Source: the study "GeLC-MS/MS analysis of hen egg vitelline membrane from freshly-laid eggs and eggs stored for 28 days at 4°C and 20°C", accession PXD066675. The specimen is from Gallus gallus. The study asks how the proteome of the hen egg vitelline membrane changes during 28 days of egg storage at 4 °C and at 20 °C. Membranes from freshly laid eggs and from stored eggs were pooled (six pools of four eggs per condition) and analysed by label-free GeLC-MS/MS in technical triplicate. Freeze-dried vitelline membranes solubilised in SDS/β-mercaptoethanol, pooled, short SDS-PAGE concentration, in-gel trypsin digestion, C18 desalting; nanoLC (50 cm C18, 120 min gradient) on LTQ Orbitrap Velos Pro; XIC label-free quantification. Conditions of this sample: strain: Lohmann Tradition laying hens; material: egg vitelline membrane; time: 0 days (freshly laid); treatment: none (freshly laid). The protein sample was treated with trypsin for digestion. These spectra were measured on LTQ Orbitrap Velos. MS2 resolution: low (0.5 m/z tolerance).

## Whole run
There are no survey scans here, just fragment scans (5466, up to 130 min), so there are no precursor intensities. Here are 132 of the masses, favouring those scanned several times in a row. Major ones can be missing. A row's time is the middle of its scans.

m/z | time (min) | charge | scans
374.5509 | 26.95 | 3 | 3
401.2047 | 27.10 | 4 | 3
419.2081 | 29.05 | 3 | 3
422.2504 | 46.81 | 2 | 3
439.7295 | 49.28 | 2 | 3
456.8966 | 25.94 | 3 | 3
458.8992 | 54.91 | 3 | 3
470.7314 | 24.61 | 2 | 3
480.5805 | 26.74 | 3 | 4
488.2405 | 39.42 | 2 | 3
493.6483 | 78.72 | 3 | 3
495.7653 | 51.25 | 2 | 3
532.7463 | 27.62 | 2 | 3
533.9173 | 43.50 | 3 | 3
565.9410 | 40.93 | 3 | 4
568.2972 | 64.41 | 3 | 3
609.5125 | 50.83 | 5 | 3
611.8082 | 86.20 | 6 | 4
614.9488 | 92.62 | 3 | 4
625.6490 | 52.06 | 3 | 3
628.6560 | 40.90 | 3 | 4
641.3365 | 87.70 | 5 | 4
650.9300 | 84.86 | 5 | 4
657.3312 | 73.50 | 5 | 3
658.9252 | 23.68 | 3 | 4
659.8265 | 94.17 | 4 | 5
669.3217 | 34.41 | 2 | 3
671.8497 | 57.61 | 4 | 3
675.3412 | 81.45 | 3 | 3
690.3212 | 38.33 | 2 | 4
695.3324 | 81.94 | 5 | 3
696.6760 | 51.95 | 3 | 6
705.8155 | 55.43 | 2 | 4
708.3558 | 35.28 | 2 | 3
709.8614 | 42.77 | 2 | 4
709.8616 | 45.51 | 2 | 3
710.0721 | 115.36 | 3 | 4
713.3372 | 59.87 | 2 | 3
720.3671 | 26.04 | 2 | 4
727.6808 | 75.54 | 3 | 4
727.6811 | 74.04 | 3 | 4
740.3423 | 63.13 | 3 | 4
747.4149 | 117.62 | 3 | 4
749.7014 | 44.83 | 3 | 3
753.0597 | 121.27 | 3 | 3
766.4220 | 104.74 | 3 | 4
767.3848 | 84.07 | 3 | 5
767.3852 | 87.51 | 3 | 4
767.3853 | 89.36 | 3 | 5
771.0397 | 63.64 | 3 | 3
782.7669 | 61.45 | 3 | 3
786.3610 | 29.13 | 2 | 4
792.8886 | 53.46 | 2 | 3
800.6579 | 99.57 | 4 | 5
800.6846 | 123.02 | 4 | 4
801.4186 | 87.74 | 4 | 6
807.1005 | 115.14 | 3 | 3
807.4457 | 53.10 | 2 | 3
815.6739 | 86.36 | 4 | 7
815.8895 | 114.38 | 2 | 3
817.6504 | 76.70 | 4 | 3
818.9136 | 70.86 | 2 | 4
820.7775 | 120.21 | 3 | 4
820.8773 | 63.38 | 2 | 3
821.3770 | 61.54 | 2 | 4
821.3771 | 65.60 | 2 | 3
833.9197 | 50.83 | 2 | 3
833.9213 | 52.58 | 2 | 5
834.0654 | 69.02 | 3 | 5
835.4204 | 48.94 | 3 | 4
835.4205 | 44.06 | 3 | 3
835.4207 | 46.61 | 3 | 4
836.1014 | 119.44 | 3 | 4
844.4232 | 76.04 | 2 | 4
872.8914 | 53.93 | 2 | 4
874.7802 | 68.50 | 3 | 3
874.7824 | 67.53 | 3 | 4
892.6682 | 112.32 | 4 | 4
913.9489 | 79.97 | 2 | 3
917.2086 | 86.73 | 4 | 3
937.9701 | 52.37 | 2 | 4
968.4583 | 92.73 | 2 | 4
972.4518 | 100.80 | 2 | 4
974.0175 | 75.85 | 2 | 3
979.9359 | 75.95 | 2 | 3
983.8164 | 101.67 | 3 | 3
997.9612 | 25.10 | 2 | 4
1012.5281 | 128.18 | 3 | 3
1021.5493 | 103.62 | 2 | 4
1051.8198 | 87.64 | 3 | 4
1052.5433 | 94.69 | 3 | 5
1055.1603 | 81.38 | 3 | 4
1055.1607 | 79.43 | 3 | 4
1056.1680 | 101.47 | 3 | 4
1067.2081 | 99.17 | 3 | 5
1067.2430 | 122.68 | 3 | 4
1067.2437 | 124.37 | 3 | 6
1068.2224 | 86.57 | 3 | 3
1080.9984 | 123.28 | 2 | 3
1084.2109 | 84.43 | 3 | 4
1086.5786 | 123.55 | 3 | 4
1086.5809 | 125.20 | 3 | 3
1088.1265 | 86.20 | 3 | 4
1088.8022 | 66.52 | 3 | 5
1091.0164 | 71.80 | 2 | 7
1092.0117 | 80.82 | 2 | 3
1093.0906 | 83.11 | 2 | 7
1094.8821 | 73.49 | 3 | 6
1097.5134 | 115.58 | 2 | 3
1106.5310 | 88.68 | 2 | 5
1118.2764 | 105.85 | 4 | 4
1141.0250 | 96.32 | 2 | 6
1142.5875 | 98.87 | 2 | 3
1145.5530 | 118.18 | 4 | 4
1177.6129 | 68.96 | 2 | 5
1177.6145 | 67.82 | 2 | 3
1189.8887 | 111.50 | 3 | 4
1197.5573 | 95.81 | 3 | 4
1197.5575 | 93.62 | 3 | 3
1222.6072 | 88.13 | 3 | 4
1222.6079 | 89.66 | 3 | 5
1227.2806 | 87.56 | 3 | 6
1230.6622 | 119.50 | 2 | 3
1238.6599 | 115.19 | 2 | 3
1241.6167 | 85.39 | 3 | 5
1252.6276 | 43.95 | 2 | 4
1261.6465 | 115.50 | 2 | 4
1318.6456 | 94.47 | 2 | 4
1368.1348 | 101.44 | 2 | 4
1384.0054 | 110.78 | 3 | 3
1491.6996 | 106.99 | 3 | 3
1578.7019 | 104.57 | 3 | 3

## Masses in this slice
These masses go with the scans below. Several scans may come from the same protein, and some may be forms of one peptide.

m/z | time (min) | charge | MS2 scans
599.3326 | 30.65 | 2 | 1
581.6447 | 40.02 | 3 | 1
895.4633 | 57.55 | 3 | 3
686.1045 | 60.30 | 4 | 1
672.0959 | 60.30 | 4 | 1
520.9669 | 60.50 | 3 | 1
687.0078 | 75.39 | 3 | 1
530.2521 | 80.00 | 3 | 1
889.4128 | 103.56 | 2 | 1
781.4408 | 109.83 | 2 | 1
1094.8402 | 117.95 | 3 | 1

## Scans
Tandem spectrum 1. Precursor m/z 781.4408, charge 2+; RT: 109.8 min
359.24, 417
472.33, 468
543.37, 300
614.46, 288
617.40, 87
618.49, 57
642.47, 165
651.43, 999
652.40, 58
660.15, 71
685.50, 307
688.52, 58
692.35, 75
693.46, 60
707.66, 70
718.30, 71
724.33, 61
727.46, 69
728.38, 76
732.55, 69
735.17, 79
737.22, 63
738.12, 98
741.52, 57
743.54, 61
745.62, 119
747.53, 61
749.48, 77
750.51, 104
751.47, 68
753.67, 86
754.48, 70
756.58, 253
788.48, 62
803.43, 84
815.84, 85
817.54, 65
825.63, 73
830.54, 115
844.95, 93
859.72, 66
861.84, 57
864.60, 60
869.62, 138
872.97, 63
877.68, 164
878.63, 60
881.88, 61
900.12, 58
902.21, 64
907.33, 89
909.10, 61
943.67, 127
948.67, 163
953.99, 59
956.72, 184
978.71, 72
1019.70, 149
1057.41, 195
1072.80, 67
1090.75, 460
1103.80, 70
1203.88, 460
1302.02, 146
Marked peaks:
- 359.24: y3 +PSR
- 472.33: y4 +L
- 543.37: y5 +A
- 614.46: y6 +A
- 685.50: y7 +A
- 756.58: y8 +A
- 869.62: y9 +L
- 956.72: y10 +S
- 1103.80: y11 +F
- 1302.02: y13 +PT
- 651.43: y13^2
- 693.46: b6
- 877.68: b8 +LA
- 948.67: b9 +A
- 1019.70: b10 +A
- 1090.75: b11 +A
- 1203.88: b12 +L
- 642.47: y13-18^2
- 788.48: b7-18
- 859.72: b8-18
- 1072.80: b11-18
- 878.63: b8 M+1
Candidates:
1) FLPTFSLAAAALPSR, 99%
Protein: Vitellogenin 3 (VTG3, A0A8V0ZF17)

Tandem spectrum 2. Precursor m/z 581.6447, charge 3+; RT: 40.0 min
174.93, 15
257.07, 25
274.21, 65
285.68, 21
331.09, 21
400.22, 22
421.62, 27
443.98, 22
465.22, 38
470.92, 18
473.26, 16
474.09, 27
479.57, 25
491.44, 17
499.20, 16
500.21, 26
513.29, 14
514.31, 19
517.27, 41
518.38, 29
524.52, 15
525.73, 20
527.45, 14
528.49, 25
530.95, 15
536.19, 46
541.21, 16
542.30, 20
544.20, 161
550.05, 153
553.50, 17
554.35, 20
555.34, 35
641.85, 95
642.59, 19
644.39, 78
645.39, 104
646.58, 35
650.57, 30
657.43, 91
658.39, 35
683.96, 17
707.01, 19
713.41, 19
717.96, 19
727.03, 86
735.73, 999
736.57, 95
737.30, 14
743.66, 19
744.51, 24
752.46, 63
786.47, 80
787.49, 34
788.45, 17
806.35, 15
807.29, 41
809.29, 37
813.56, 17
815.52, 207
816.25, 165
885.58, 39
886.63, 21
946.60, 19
Marked peaks:
- 657.43: y6
- 786.47: y7 +E
- 885.58: y8 +V
- 536.19: y9^2 +K[Carbamidomethyl]
- 650.57: y11^2 +QT
- 735.73: y13^2 +GL
- 815.52: y14^2 +C[Carbamidomethyl]
- 274.21: b2 +IC[Carbamidomethyl]
- 331.09: b3 +G
- 479.57: b8^2
- 555.34: b5-17
- 645.39: a6
- 544.20: b9^2 or y14^3
- 658.39: y6 M+1
- 787.49: y7 M+1
- 886.63: y8 M+1
Candidates:
1) IC[Carbamidomethyl]GLQTK[Carbamidomethyl]VESPQGLR, 85%
2) anything else, 15%
Protein: Vitelline membrane outer layer protein 1 (VMO1, P41366)

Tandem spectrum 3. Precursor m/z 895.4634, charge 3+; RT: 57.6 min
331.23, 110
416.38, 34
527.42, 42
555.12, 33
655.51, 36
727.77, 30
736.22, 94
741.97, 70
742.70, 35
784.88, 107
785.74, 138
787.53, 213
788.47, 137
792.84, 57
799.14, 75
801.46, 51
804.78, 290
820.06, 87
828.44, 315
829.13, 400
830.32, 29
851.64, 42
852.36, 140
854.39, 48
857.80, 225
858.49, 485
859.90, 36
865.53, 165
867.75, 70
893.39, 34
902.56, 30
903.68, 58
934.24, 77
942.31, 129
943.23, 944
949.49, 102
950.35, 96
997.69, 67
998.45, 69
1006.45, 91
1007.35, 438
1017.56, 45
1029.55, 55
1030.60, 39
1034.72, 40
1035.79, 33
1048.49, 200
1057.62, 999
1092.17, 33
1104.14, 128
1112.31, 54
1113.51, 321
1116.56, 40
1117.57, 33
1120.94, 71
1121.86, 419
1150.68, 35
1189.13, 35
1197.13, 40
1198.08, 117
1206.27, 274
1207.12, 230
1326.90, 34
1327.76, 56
Marked peaks:
- 787.53: y7
- 902.56: y8 +D
- 1017.56: y9 +D
- 736.22: y13^2
- 784.88: y14^2 +P
- 828.44: y15^2 +S
- 942.31: y17^2 +VE
- 1006.45: y18^2 +K
- 785.74: y21^3 +LQT
- 857.80: y23^3 +C[Carbamidomethyl]G
- 331.23: b3 +IC[Carbamidomethyl]G
- 801.46: b7
- 1029.55: b9 +VE
- 1116.56: b10 +S
- 949.49: b17^2
- 1092.17: b20^2 +TAL
- 804.78: y22^3 or b22^3
- 1048.49: y19-17^2 or y19-18^2
- 1206.27: b22^2 or y22^2
- 788.47: y7 M+1
- 1030.60: b9 M+1
- 1117.57: b10 M+1
Candidates:
1) IC[Carbamidomethyl]GLQTKVESPQGLRDDTALNNVR, 99%
Protein: Vitelline membrane outer layer protein 1 (VMO1, P41366)

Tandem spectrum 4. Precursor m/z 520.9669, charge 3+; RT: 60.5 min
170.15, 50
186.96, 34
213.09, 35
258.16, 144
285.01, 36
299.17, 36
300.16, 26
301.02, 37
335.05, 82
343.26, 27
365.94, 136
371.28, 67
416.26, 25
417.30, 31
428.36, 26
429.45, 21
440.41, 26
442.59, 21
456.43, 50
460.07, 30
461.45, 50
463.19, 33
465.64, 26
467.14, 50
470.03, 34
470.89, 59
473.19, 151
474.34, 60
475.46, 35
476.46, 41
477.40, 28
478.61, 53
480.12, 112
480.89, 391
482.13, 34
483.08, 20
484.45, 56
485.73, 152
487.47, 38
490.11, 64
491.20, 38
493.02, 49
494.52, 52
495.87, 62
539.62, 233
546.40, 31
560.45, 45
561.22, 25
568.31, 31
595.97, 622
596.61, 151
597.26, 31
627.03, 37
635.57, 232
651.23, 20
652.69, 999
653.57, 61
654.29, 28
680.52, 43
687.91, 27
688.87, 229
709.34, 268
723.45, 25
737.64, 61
Marked peaks:
- 539.62: y10^2
- 595.97: y11^2 +I
- 652.69: y12^2 +L
- 709.34: y13^2 +L
- 473.19: y13^3
- 258.16: b3 +SGL
- 371.28: b4 +L
- 484.45: b5 +I
Candidates:
1) SGLLISSEKEGLSLK, 99%
Protein: Vitellogenin 3 (VTG3, A0A8V0ZF17)

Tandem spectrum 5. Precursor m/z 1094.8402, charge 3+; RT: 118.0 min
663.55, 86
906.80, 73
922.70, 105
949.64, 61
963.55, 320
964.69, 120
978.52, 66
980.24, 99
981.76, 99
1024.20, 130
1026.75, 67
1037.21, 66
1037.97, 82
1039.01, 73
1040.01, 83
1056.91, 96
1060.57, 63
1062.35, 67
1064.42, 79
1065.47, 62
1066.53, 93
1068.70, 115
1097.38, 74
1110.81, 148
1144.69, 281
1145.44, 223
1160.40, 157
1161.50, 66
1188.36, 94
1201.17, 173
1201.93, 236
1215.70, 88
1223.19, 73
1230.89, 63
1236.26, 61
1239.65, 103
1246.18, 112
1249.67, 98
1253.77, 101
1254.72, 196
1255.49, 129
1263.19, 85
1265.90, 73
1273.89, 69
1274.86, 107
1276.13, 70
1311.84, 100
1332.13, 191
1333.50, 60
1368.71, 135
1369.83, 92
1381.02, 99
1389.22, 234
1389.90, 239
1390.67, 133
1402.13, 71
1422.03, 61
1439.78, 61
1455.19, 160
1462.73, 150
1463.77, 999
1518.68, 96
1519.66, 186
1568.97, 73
Marked peaks:
- 663.55: y6
- 963.55: y9 +GNE
- 1110.81: y10 +F
- 1239.65: y11 +E
- 1368.71: y12 +E
- 980.24: y17^2
- 1144.69: y20^2 +ITD
- 1201.17: y21^2 +L
- 1274.86: y22^2 +F
- 1389.22: y24^2 +DN
- 1462.73: y25^2 +F
- 1519.66: y26^2 +I
- 1246.18: b22^2
- 978.52: b9-17
- 922.70: y16^2 or b16^2
- 964.69: y9 M+1
- 1369.83: y12 M+1
Candidates:
1) SGTIFDNFLITDDEKFAEEFGNETWGATK, 99%
Protein: Calreticulin (CALR, A0A8V0X980)

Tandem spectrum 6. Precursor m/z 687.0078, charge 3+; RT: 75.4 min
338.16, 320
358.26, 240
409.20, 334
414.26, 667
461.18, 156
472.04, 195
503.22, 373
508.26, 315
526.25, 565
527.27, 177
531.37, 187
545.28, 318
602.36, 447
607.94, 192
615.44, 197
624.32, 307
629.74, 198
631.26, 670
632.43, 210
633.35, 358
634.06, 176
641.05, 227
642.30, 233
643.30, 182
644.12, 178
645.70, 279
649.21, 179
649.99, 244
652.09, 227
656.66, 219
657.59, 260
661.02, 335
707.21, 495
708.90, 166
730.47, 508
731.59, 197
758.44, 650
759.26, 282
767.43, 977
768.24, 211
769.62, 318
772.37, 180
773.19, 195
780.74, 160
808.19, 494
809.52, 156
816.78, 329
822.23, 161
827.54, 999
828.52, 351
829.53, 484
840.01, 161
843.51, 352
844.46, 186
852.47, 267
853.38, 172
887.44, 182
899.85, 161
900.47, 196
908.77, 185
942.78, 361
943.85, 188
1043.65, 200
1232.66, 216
Marked peaks:
- 503.22: y4
- 631.26: y5 +Q
- 730.47: y6 +V
- 827.54: y7 +P
- 414.26: y7^2
- 472.04: y8^2 +D
- 1043.65: y9 +T
- 629.74: y11^2 +SQ
- 767.43: y13^2 +DC[Carbamidomethyl]
- 816.78: y14^2 +V
- 852.47: y15^2 +A
- 526.25: b5
- 1232.66: b11
- 822.23: b15^2
- 809.52: y7-18
- 338.16: b3-18
- 409.20: b4-18
- 607.94: b11-18^2
- 942.78: b17^2 or y8
- 527.27: b5 M+1
- 632.43: y5 M+1
- 731.59: y6 M+1
- 828.52: y7 M+1
Candidates:
1) EILAVDC[Carbamidomethyl]SQTDPVQSQLR, 99%
Protein: Clusterin (CLU, A0A8V0Y0J2)

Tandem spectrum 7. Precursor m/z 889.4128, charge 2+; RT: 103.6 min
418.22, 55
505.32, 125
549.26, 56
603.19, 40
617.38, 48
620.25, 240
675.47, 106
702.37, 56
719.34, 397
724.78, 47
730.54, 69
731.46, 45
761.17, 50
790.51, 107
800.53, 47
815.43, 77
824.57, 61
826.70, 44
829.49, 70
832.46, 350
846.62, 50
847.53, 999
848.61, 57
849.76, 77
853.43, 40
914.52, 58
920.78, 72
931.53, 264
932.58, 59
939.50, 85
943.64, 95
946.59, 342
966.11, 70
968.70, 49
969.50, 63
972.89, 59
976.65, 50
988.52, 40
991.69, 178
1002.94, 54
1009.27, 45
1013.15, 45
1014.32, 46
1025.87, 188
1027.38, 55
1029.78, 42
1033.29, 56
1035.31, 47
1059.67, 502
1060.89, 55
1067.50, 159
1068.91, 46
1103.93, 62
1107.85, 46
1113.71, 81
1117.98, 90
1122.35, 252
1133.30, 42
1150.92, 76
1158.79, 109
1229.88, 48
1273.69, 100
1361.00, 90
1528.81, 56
Marked peaks:
- 418.22: y3 +WGR
- 505.32: y4 +S
- 675.47: y6 +GL
- 790.51: y7 +D
- 847.53: y8 +G
- 946.59: y9 +V
- 1059.67: y10 +L
- 1158.79: y11 +V
- 1229.88: y12 +A
- 549.26: b4
- 620.25: b5 +A
- 719.34: b6 +V
- 832.46: b7 +L
- 931.53: b8 +V
- 988.52: b9 +G
- 1273.69: b12 +DGL
- 829.49: y8-18
- 702.37: b6-17
- 815.43: b7-17
- 1528.81: b14-18
- 848.61: y8 M+1
- 932.58: b8 M+1
Candidates:
1) C[Carbamidomethyl]SD[Carbamidomethyl]EAVLVGDGLSWGR, 30%
2) C[Carbamidomethyl]SDE[Carbamidomethyl]AVLVGDGLSWGR, 25%
3) [Carbamidomethyl]-C[Carbamidomethyl]SDEAVLVGDGLSWGR, 20%
4) anything else, 25%
Protein: Vitelline membrane outer layer protein 1 (VMO1, P41366), if the peptide is right

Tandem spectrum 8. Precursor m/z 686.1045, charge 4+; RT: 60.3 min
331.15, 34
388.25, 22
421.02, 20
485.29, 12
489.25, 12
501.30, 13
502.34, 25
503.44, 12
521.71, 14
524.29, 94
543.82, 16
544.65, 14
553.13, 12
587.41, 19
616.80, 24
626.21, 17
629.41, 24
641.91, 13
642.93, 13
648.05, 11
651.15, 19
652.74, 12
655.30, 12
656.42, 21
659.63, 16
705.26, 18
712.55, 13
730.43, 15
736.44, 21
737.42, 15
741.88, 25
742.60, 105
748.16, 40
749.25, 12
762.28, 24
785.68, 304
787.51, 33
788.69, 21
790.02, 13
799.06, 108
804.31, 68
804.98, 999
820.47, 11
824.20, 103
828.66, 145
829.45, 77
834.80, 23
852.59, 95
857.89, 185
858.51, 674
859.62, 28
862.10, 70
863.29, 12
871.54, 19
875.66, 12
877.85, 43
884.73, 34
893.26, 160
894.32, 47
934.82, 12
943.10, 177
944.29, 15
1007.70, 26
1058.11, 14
Relative to scan 3, this peptide measures about 57.02 Da heavier. The peaks in common include that scan's y7, y13^2, y15^2 and y23^3. Shifted by that mass: scan 3's b7 to 858.51.
Marked peaks:
- 502.34: y4
- 787.51: y7 +TAL
- 736.44: y13^2
- 828.66: y15^2 +SP
- 893.26: y16^2 +E
- 857.89: y23^3
- 331.15: b2 +[Carbamidomethyl]-IC[Carbamidomethyl]
- 629.41: b5 +GLQ
- 858.51: b7 +TK
- 788.69: y7 M+1
- 859.62: b7 M+1
Candidates:
1) [Carbamidomethyl]-IC[Carbamidomethyl]GLQTKVESPQGLRDDTALNNVR, 85%
2) anything else, 15%
Protein: Vitelline membrane outer layer protein 1 (VMO1, P41366)

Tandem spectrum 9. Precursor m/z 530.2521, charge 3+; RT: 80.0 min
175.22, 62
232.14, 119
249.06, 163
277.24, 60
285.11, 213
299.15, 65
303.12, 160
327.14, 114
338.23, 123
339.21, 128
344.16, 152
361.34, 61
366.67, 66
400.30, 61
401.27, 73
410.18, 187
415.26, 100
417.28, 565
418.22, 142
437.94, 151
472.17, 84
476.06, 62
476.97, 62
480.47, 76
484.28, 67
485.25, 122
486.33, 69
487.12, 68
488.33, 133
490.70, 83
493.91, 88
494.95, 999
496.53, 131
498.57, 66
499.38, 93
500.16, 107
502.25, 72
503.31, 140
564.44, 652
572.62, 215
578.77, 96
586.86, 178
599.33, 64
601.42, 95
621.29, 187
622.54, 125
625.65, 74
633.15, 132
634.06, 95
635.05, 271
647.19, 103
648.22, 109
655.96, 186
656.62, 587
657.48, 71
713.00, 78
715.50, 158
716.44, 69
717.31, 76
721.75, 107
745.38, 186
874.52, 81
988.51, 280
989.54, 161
Marked peaks:
- 303.12: y3 +GVK
- 417.28: y4 +N
- 601.42: y6 +AI
- 715.50: y7 +N
- 484.28: y9^2 +VE[Cation:Al]
- 599.33: y11^2 +TE
- 656.62: y12^2 +D
- 277.24: b2 +YI
- 874.52: b7
- 437.94: b7^2
- 988.51: b8 +N
- 494.95: b8^2
- 586.86: b10^2 +AI
- 400.30: y4-17
- 635.05: b11-18^2
- 713.00: b13-18^2
- 418.22: y4 M+1
- 716.44: y7 M+1
- 989.54: b8 M+1
Candidates:
1) YIDTEVENAINGVK + an aluminium ion in place of three protons (+23.958 Da) (site open), 90%
Protein: Clusterin (CLU, A0A8V0Y0J2)

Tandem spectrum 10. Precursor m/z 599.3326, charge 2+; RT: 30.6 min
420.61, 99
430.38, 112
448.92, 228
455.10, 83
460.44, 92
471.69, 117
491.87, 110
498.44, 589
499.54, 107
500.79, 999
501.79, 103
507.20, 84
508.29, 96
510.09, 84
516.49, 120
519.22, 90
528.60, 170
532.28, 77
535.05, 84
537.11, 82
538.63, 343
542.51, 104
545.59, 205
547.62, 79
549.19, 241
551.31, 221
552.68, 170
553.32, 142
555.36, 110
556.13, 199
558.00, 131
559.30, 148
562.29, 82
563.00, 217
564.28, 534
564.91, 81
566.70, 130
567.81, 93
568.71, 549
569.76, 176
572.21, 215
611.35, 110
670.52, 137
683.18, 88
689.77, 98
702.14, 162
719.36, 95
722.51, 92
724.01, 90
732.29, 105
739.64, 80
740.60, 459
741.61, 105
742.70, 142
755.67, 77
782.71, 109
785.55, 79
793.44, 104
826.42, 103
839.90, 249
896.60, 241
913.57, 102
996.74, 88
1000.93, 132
Marked peaks:
- 498.44: y4
- 611.35: y5 +L
- 740.60: y6 +E
- 896.60: y8 +GV
- 499.54: y4 M+1
- 741.61: y6 M+1
Candidates:
1) TTVGVELHVSR, 99%
Protein: Zona pellucida glycoprotein 2 (ZP2, A0A8V0YZB1)

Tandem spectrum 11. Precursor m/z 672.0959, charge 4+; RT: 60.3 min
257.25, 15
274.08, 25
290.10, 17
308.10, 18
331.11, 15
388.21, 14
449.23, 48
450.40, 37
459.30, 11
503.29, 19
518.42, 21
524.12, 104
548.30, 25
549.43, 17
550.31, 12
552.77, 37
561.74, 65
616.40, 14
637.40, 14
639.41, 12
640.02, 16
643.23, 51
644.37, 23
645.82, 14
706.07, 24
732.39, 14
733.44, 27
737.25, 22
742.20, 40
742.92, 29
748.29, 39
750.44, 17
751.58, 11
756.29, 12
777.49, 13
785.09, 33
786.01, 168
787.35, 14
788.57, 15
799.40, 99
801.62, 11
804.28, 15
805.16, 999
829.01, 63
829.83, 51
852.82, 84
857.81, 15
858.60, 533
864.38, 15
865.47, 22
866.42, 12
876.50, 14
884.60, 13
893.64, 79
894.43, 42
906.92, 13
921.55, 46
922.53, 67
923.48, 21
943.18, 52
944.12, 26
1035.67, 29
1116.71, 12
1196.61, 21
Marked peaks:
- 524.12: y14^3
- 829.01: y15^2 +S
- 893.64: y16^2 +E
- 943.18: y17^2 +V
- 858.60: y23^3
- 1035.67: b19^2
- 1196.61: b11-17
- 805.16: y22^3 or b22^3
Candidates:
1) IC[Carbamidomethyl]GLQTKVESPQGLRDDTALN[Deamidated]NVR, 75%
2) IC[Carbamidomethyl]GLQTKVESPQGLRDDTALNN[Deamidated]VR, 20%
Protein: Vitelline membrane outer layer protein 1 (VMO1, P41366)

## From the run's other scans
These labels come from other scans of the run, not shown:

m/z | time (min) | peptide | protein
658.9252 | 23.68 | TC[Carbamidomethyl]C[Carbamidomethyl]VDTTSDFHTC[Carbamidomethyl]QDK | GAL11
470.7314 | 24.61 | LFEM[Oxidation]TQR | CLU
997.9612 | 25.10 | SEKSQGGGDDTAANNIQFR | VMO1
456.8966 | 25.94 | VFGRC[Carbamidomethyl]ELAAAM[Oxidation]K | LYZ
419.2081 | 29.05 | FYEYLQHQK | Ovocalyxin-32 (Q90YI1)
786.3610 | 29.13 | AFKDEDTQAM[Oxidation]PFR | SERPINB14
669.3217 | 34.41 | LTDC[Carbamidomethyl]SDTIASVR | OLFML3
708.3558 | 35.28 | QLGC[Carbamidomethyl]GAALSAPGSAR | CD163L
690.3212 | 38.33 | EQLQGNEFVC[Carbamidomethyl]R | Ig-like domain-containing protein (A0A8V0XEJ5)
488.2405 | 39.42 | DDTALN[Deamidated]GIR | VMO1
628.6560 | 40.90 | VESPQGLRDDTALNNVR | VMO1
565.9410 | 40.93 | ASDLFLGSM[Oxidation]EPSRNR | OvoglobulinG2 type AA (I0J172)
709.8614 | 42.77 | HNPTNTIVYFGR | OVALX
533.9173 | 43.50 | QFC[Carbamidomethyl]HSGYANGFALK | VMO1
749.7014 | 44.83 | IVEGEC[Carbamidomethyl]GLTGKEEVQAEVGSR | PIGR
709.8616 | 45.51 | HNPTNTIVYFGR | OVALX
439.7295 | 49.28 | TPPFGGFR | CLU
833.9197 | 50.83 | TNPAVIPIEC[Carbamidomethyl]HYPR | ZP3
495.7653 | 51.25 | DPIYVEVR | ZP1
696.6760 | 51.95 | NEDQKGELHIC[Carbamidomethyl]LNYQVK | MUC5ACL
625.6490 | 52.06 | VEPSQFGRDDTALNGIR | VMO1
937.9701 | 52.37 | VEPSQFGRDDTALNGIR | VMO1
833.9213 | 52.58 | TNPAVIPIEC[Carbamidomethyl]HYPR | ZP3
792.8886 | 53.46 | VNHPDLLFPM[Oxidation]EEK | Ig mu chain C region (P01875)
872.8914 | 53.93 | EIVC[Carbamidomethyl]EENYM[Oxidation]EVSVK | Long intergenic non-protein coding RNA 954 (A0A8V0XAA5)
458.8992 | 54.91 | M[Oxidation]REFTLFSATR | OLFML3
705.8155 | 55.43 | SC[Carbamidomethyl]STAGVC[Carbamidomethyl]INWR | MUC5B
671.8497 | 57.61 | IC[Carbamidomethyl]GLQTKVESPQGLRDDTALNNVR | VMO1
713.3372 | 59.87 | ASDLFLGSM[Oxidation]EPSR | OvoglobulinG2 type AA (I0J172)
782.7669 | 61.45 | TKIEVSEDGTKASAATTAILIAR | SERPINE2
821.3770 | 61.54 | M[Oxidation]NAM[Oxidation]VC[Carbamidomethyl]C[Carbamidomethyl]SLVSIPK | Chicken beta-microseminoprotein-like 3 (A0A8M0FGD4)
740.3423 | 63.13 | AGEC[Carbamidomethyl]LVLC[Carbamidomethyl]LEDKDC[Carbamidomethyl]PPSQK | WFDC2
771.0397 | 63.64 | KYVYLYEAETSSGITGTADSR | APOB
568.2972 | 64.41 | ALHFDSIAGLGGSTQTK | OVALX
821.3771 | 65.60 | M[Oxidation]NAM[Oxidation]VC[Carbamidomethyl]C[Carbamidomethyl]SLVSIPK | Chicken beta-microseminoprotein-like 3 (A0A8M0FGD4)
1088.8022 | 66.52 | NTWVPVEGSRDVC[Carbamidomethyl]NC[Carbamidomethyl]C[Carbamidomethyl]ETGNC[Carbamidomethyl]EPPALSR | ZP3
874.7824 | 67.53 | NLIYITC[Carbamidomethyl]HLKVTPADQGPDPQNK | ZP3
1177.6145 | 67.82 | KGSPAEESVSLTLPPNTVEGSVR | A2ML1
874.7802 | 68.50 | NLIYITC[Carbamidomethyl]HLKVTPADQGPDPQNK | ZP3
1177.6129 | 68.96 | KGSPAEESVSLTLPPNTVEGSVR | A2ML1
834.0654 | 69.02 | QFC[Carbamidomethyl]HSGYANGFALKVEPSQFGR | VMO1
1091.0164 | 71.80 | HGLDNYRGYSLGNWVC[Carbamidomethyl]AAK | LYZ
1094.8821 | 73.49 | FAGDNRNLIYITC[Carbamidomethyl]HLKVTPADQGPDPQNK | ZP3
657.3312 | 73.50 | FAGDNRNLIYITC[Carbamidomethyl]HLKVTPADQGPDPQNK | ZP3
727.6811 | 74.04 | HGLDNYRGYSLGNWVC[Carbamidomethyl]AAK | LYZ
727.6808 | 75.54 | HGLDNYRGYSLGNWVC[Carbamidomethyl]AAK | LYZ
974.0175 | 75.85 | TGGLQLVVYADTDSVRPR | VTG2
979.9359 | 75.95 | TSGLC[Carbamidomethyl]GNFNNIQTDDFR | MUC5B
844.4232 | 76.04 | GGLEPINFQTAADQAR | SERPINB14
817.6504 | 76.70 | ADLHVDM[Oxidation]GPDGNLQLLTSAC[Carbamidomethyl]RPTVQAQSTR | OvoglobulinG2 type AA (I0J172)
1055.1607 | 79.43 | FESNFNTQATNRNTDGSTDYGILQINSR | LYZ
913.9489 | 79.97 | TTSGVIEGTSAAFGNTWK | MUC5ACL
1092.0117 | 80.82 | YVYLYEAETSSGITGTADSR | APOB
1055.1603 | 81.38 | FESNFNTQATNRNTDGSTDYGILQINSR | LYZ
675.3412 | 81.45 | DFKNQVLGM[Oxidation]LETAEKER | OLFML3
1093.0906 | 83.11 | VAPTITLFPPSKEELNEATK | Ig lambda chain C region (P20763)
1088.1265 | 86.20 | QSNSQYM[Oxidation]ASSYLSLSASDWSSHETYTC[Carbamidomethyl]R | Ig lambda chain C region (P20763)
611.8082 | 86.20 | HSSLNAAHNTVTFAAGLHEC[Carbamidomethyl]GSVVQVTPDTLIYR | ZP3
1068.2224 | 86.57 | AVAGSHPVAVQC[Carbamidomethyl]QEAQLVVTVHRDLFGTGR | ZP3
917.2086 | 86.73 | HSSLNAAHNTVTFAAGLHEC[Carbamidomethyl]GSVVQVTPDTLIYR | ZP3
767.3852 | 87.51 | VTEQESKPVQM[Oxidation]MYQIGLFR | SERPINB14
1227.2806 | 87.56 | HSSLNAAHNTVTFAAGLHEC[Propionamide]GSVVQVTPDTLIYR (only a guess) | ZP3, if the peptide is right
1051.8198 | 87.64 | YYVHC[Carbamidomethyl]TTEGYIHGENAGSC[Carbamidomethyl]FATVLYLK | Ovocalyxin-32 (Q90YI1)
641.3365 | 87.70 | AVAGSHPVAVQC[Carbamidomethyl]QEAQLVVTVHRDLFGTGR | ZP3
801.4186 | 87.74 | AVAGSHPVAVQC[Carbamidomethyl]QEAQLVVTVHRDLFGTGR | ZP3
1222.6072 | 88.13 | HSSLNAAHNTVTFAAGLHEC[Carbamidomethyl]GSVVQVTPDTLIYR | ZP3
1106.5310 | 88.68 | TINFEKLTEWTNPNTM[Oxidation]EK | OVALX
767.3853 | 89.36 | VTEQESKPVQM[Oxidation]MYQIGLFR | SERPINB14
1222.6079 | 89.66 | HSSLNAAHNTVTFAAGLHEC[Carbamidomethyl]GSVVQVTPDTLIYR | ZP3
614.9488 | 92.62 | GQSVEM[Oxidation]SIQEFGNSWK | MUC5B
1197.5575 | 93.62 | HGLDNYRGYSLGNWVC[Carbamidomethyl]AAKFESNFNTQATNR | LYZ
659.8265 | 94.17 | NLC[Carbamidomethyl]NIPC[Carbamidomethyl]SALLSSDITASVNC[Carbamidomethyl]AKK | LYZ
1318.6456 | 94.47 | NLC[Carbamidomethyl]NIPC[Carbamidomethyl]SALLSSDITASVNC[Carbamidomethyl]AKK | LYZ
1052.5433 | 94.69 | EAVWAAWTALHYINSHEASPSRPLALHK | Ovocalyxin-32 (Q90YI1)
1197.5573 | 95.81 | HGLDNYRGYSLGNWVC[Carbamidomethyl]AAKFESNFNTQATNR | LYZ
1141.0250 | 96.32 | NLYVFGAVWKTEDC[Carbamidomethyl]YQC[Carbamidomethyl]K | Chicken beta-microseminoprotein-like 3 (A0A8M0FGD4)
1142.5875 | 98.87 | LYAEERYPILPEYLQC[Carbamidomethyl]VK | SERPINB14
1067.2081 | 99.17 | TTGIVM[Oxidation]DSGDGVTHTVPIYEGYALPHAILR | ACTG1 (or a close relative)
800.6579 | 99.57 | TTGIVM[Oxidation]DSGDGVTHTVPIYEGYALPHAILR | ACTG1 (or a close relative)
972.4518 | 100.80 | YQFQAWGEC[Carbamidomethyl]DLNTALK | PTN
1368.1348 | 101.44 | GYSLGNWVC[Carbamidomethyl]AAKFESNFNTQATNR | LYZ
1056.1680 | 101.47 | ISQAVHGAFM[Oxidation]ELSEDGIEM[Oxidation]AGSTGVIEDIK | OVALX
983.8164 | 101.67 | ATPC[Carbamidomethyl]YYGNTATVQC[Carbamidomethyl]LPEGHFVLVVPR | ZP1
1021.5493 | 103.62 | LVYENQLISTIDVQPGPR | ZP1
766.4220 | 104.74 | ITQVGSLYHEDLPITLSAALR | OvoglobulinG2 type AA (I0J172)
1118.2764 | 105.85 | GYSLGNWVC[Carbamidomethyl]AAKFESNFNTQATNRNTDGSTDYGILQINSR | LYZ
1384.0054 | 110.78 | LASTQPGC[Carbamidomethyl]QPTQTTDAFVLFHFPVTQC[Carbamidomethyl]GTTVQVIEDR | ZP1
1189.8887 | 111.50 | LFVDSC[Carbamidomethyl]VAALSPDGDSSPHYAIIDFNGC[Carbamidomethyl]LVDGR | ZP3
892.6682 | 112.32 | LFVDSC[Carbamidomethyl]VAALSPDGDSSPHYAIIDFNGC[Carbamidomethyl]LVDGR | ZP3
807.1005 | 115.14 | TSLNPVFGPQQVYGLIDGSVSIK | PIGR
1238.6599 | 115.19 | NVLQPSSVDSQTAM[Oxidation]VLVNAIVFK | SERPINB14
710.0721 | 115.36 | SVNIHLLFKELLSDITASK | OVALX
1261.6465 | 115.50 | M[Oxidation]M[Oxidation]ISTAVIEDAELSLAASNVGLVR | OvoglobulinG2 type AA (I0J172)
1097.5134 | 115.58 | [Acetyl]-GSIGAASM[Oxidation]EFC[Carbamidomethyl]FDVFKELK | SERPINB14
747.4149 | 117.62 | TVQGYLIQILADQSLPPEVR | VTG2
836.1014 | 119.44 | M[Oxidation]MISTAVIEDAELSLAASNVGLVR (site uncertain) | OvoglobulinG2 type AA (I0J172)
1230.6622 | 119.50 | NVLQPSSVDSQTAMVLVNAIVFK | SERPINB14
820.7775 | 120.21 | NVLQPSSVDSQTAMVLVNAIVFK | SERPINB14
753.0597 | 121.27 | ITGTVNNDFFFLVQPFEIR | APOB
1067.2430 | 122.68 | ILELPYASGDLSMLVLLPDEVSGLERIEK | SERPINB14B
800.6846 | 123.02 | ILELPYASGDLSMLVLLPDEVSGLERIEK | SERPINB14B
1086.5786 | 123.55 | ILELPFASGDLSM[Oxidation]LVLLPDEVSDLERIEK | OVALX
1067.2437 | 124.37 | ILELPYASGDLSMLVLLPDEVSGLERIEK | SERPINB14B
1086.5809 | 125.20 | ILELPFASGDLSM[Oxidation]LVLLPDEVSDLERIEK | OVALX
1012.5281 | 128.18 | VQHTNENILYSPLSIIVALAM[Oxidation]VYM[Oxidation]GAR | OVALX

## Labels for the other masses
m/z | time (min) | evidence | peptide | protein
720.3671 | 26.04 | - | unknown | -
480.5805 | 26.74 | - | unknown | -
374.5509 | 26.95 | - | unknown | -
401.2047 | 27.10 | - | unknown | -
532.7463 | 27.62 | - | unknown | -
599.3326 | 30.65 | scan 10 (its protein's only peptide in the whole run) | TTVGVELHVSR | ZP2 (rests on one peptide)
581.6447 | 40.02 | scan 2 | IC[Carbamidomethyl]GLQTK[Carbamidomethyl]VESPQGLR | VMO1
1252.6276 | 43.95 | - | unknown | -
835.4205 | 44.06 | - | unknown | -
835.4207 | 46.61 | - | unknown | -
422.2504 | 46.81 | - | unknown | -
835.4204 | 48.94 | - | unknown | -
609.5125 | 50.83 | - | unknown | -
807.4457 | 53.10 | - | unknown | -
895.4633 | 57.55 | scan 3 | IC[Carbamidomethyl]GLQTKVESPQGLRDDTALNNVR | VMO1
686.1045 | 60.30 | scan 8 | [Carbamidomethyl]-IC[Carbamidomethyl]GLQTKVESPQGLRDDTALNNVR | VMO1
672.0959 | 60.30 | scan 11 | IC[Carbamidomethyl]GLQTKVESPQGLRDDTALN[Deamidated]NVR (site uncertain) | VMO1
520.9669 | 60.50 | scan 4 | SGLLISSEKEGLSLK | VTG3
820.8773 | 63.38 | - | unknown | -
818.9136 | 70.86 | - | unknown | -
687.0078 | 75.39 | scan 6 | EILAVDC[Carbamidomethyl]SQTDPVQSQLR | CLU
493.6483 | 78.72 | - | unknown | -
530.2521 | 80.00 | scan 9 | YIDTEVENAINGVK and an aluminium ion in place of three protons (+23.958 Da), position not fixed by the fragments | CLU
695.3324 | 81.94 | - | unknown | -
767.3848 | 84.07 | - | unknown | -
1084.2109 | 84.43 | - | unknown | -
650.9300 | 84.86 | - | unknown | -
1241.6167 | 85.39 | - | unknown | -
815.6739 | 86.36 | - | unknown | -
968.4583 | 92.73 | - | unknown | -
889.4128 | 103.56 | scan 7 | C[Carbamidomethyl]SD[Carbamidomethyl]EAVLVGDGLSWGR (only a guess) | VMO1, if the peptide is right
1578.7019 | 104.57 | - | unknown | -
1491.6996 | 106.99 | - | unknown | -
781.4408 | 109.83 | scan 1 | FLPTFSLAAAALPSR | VTG3
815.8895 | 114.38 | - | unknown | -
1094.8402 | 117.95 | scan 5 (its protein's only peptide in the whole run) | SGTIFDNFLITDDEKFAEEFGNETWGATK | CALR (rests on one peptide)
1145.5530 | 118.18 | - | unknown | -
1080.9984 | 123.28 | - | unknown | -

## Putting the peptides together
- Scans 1 and 4: 2 peptides of Vitellogenin 3 (VTG3, A0A8V0ZF17). These scans cover residues 501-515 and 1513-1527 of its 1690 residues.
- Scans 2, 3, 8 and 11: 2 peptides of Vitelline membrane outer layer protein 1 (VMO1, P41366). These scans cover residues 155-178 of its 183 residues. Scan 7 may belong here too.
- Scans 6 and 9: 2 peptides of Clusterin (CLU, A0A8V0Y0J2). These scans cover residues 92-105 and 360-377 of its 503 residues.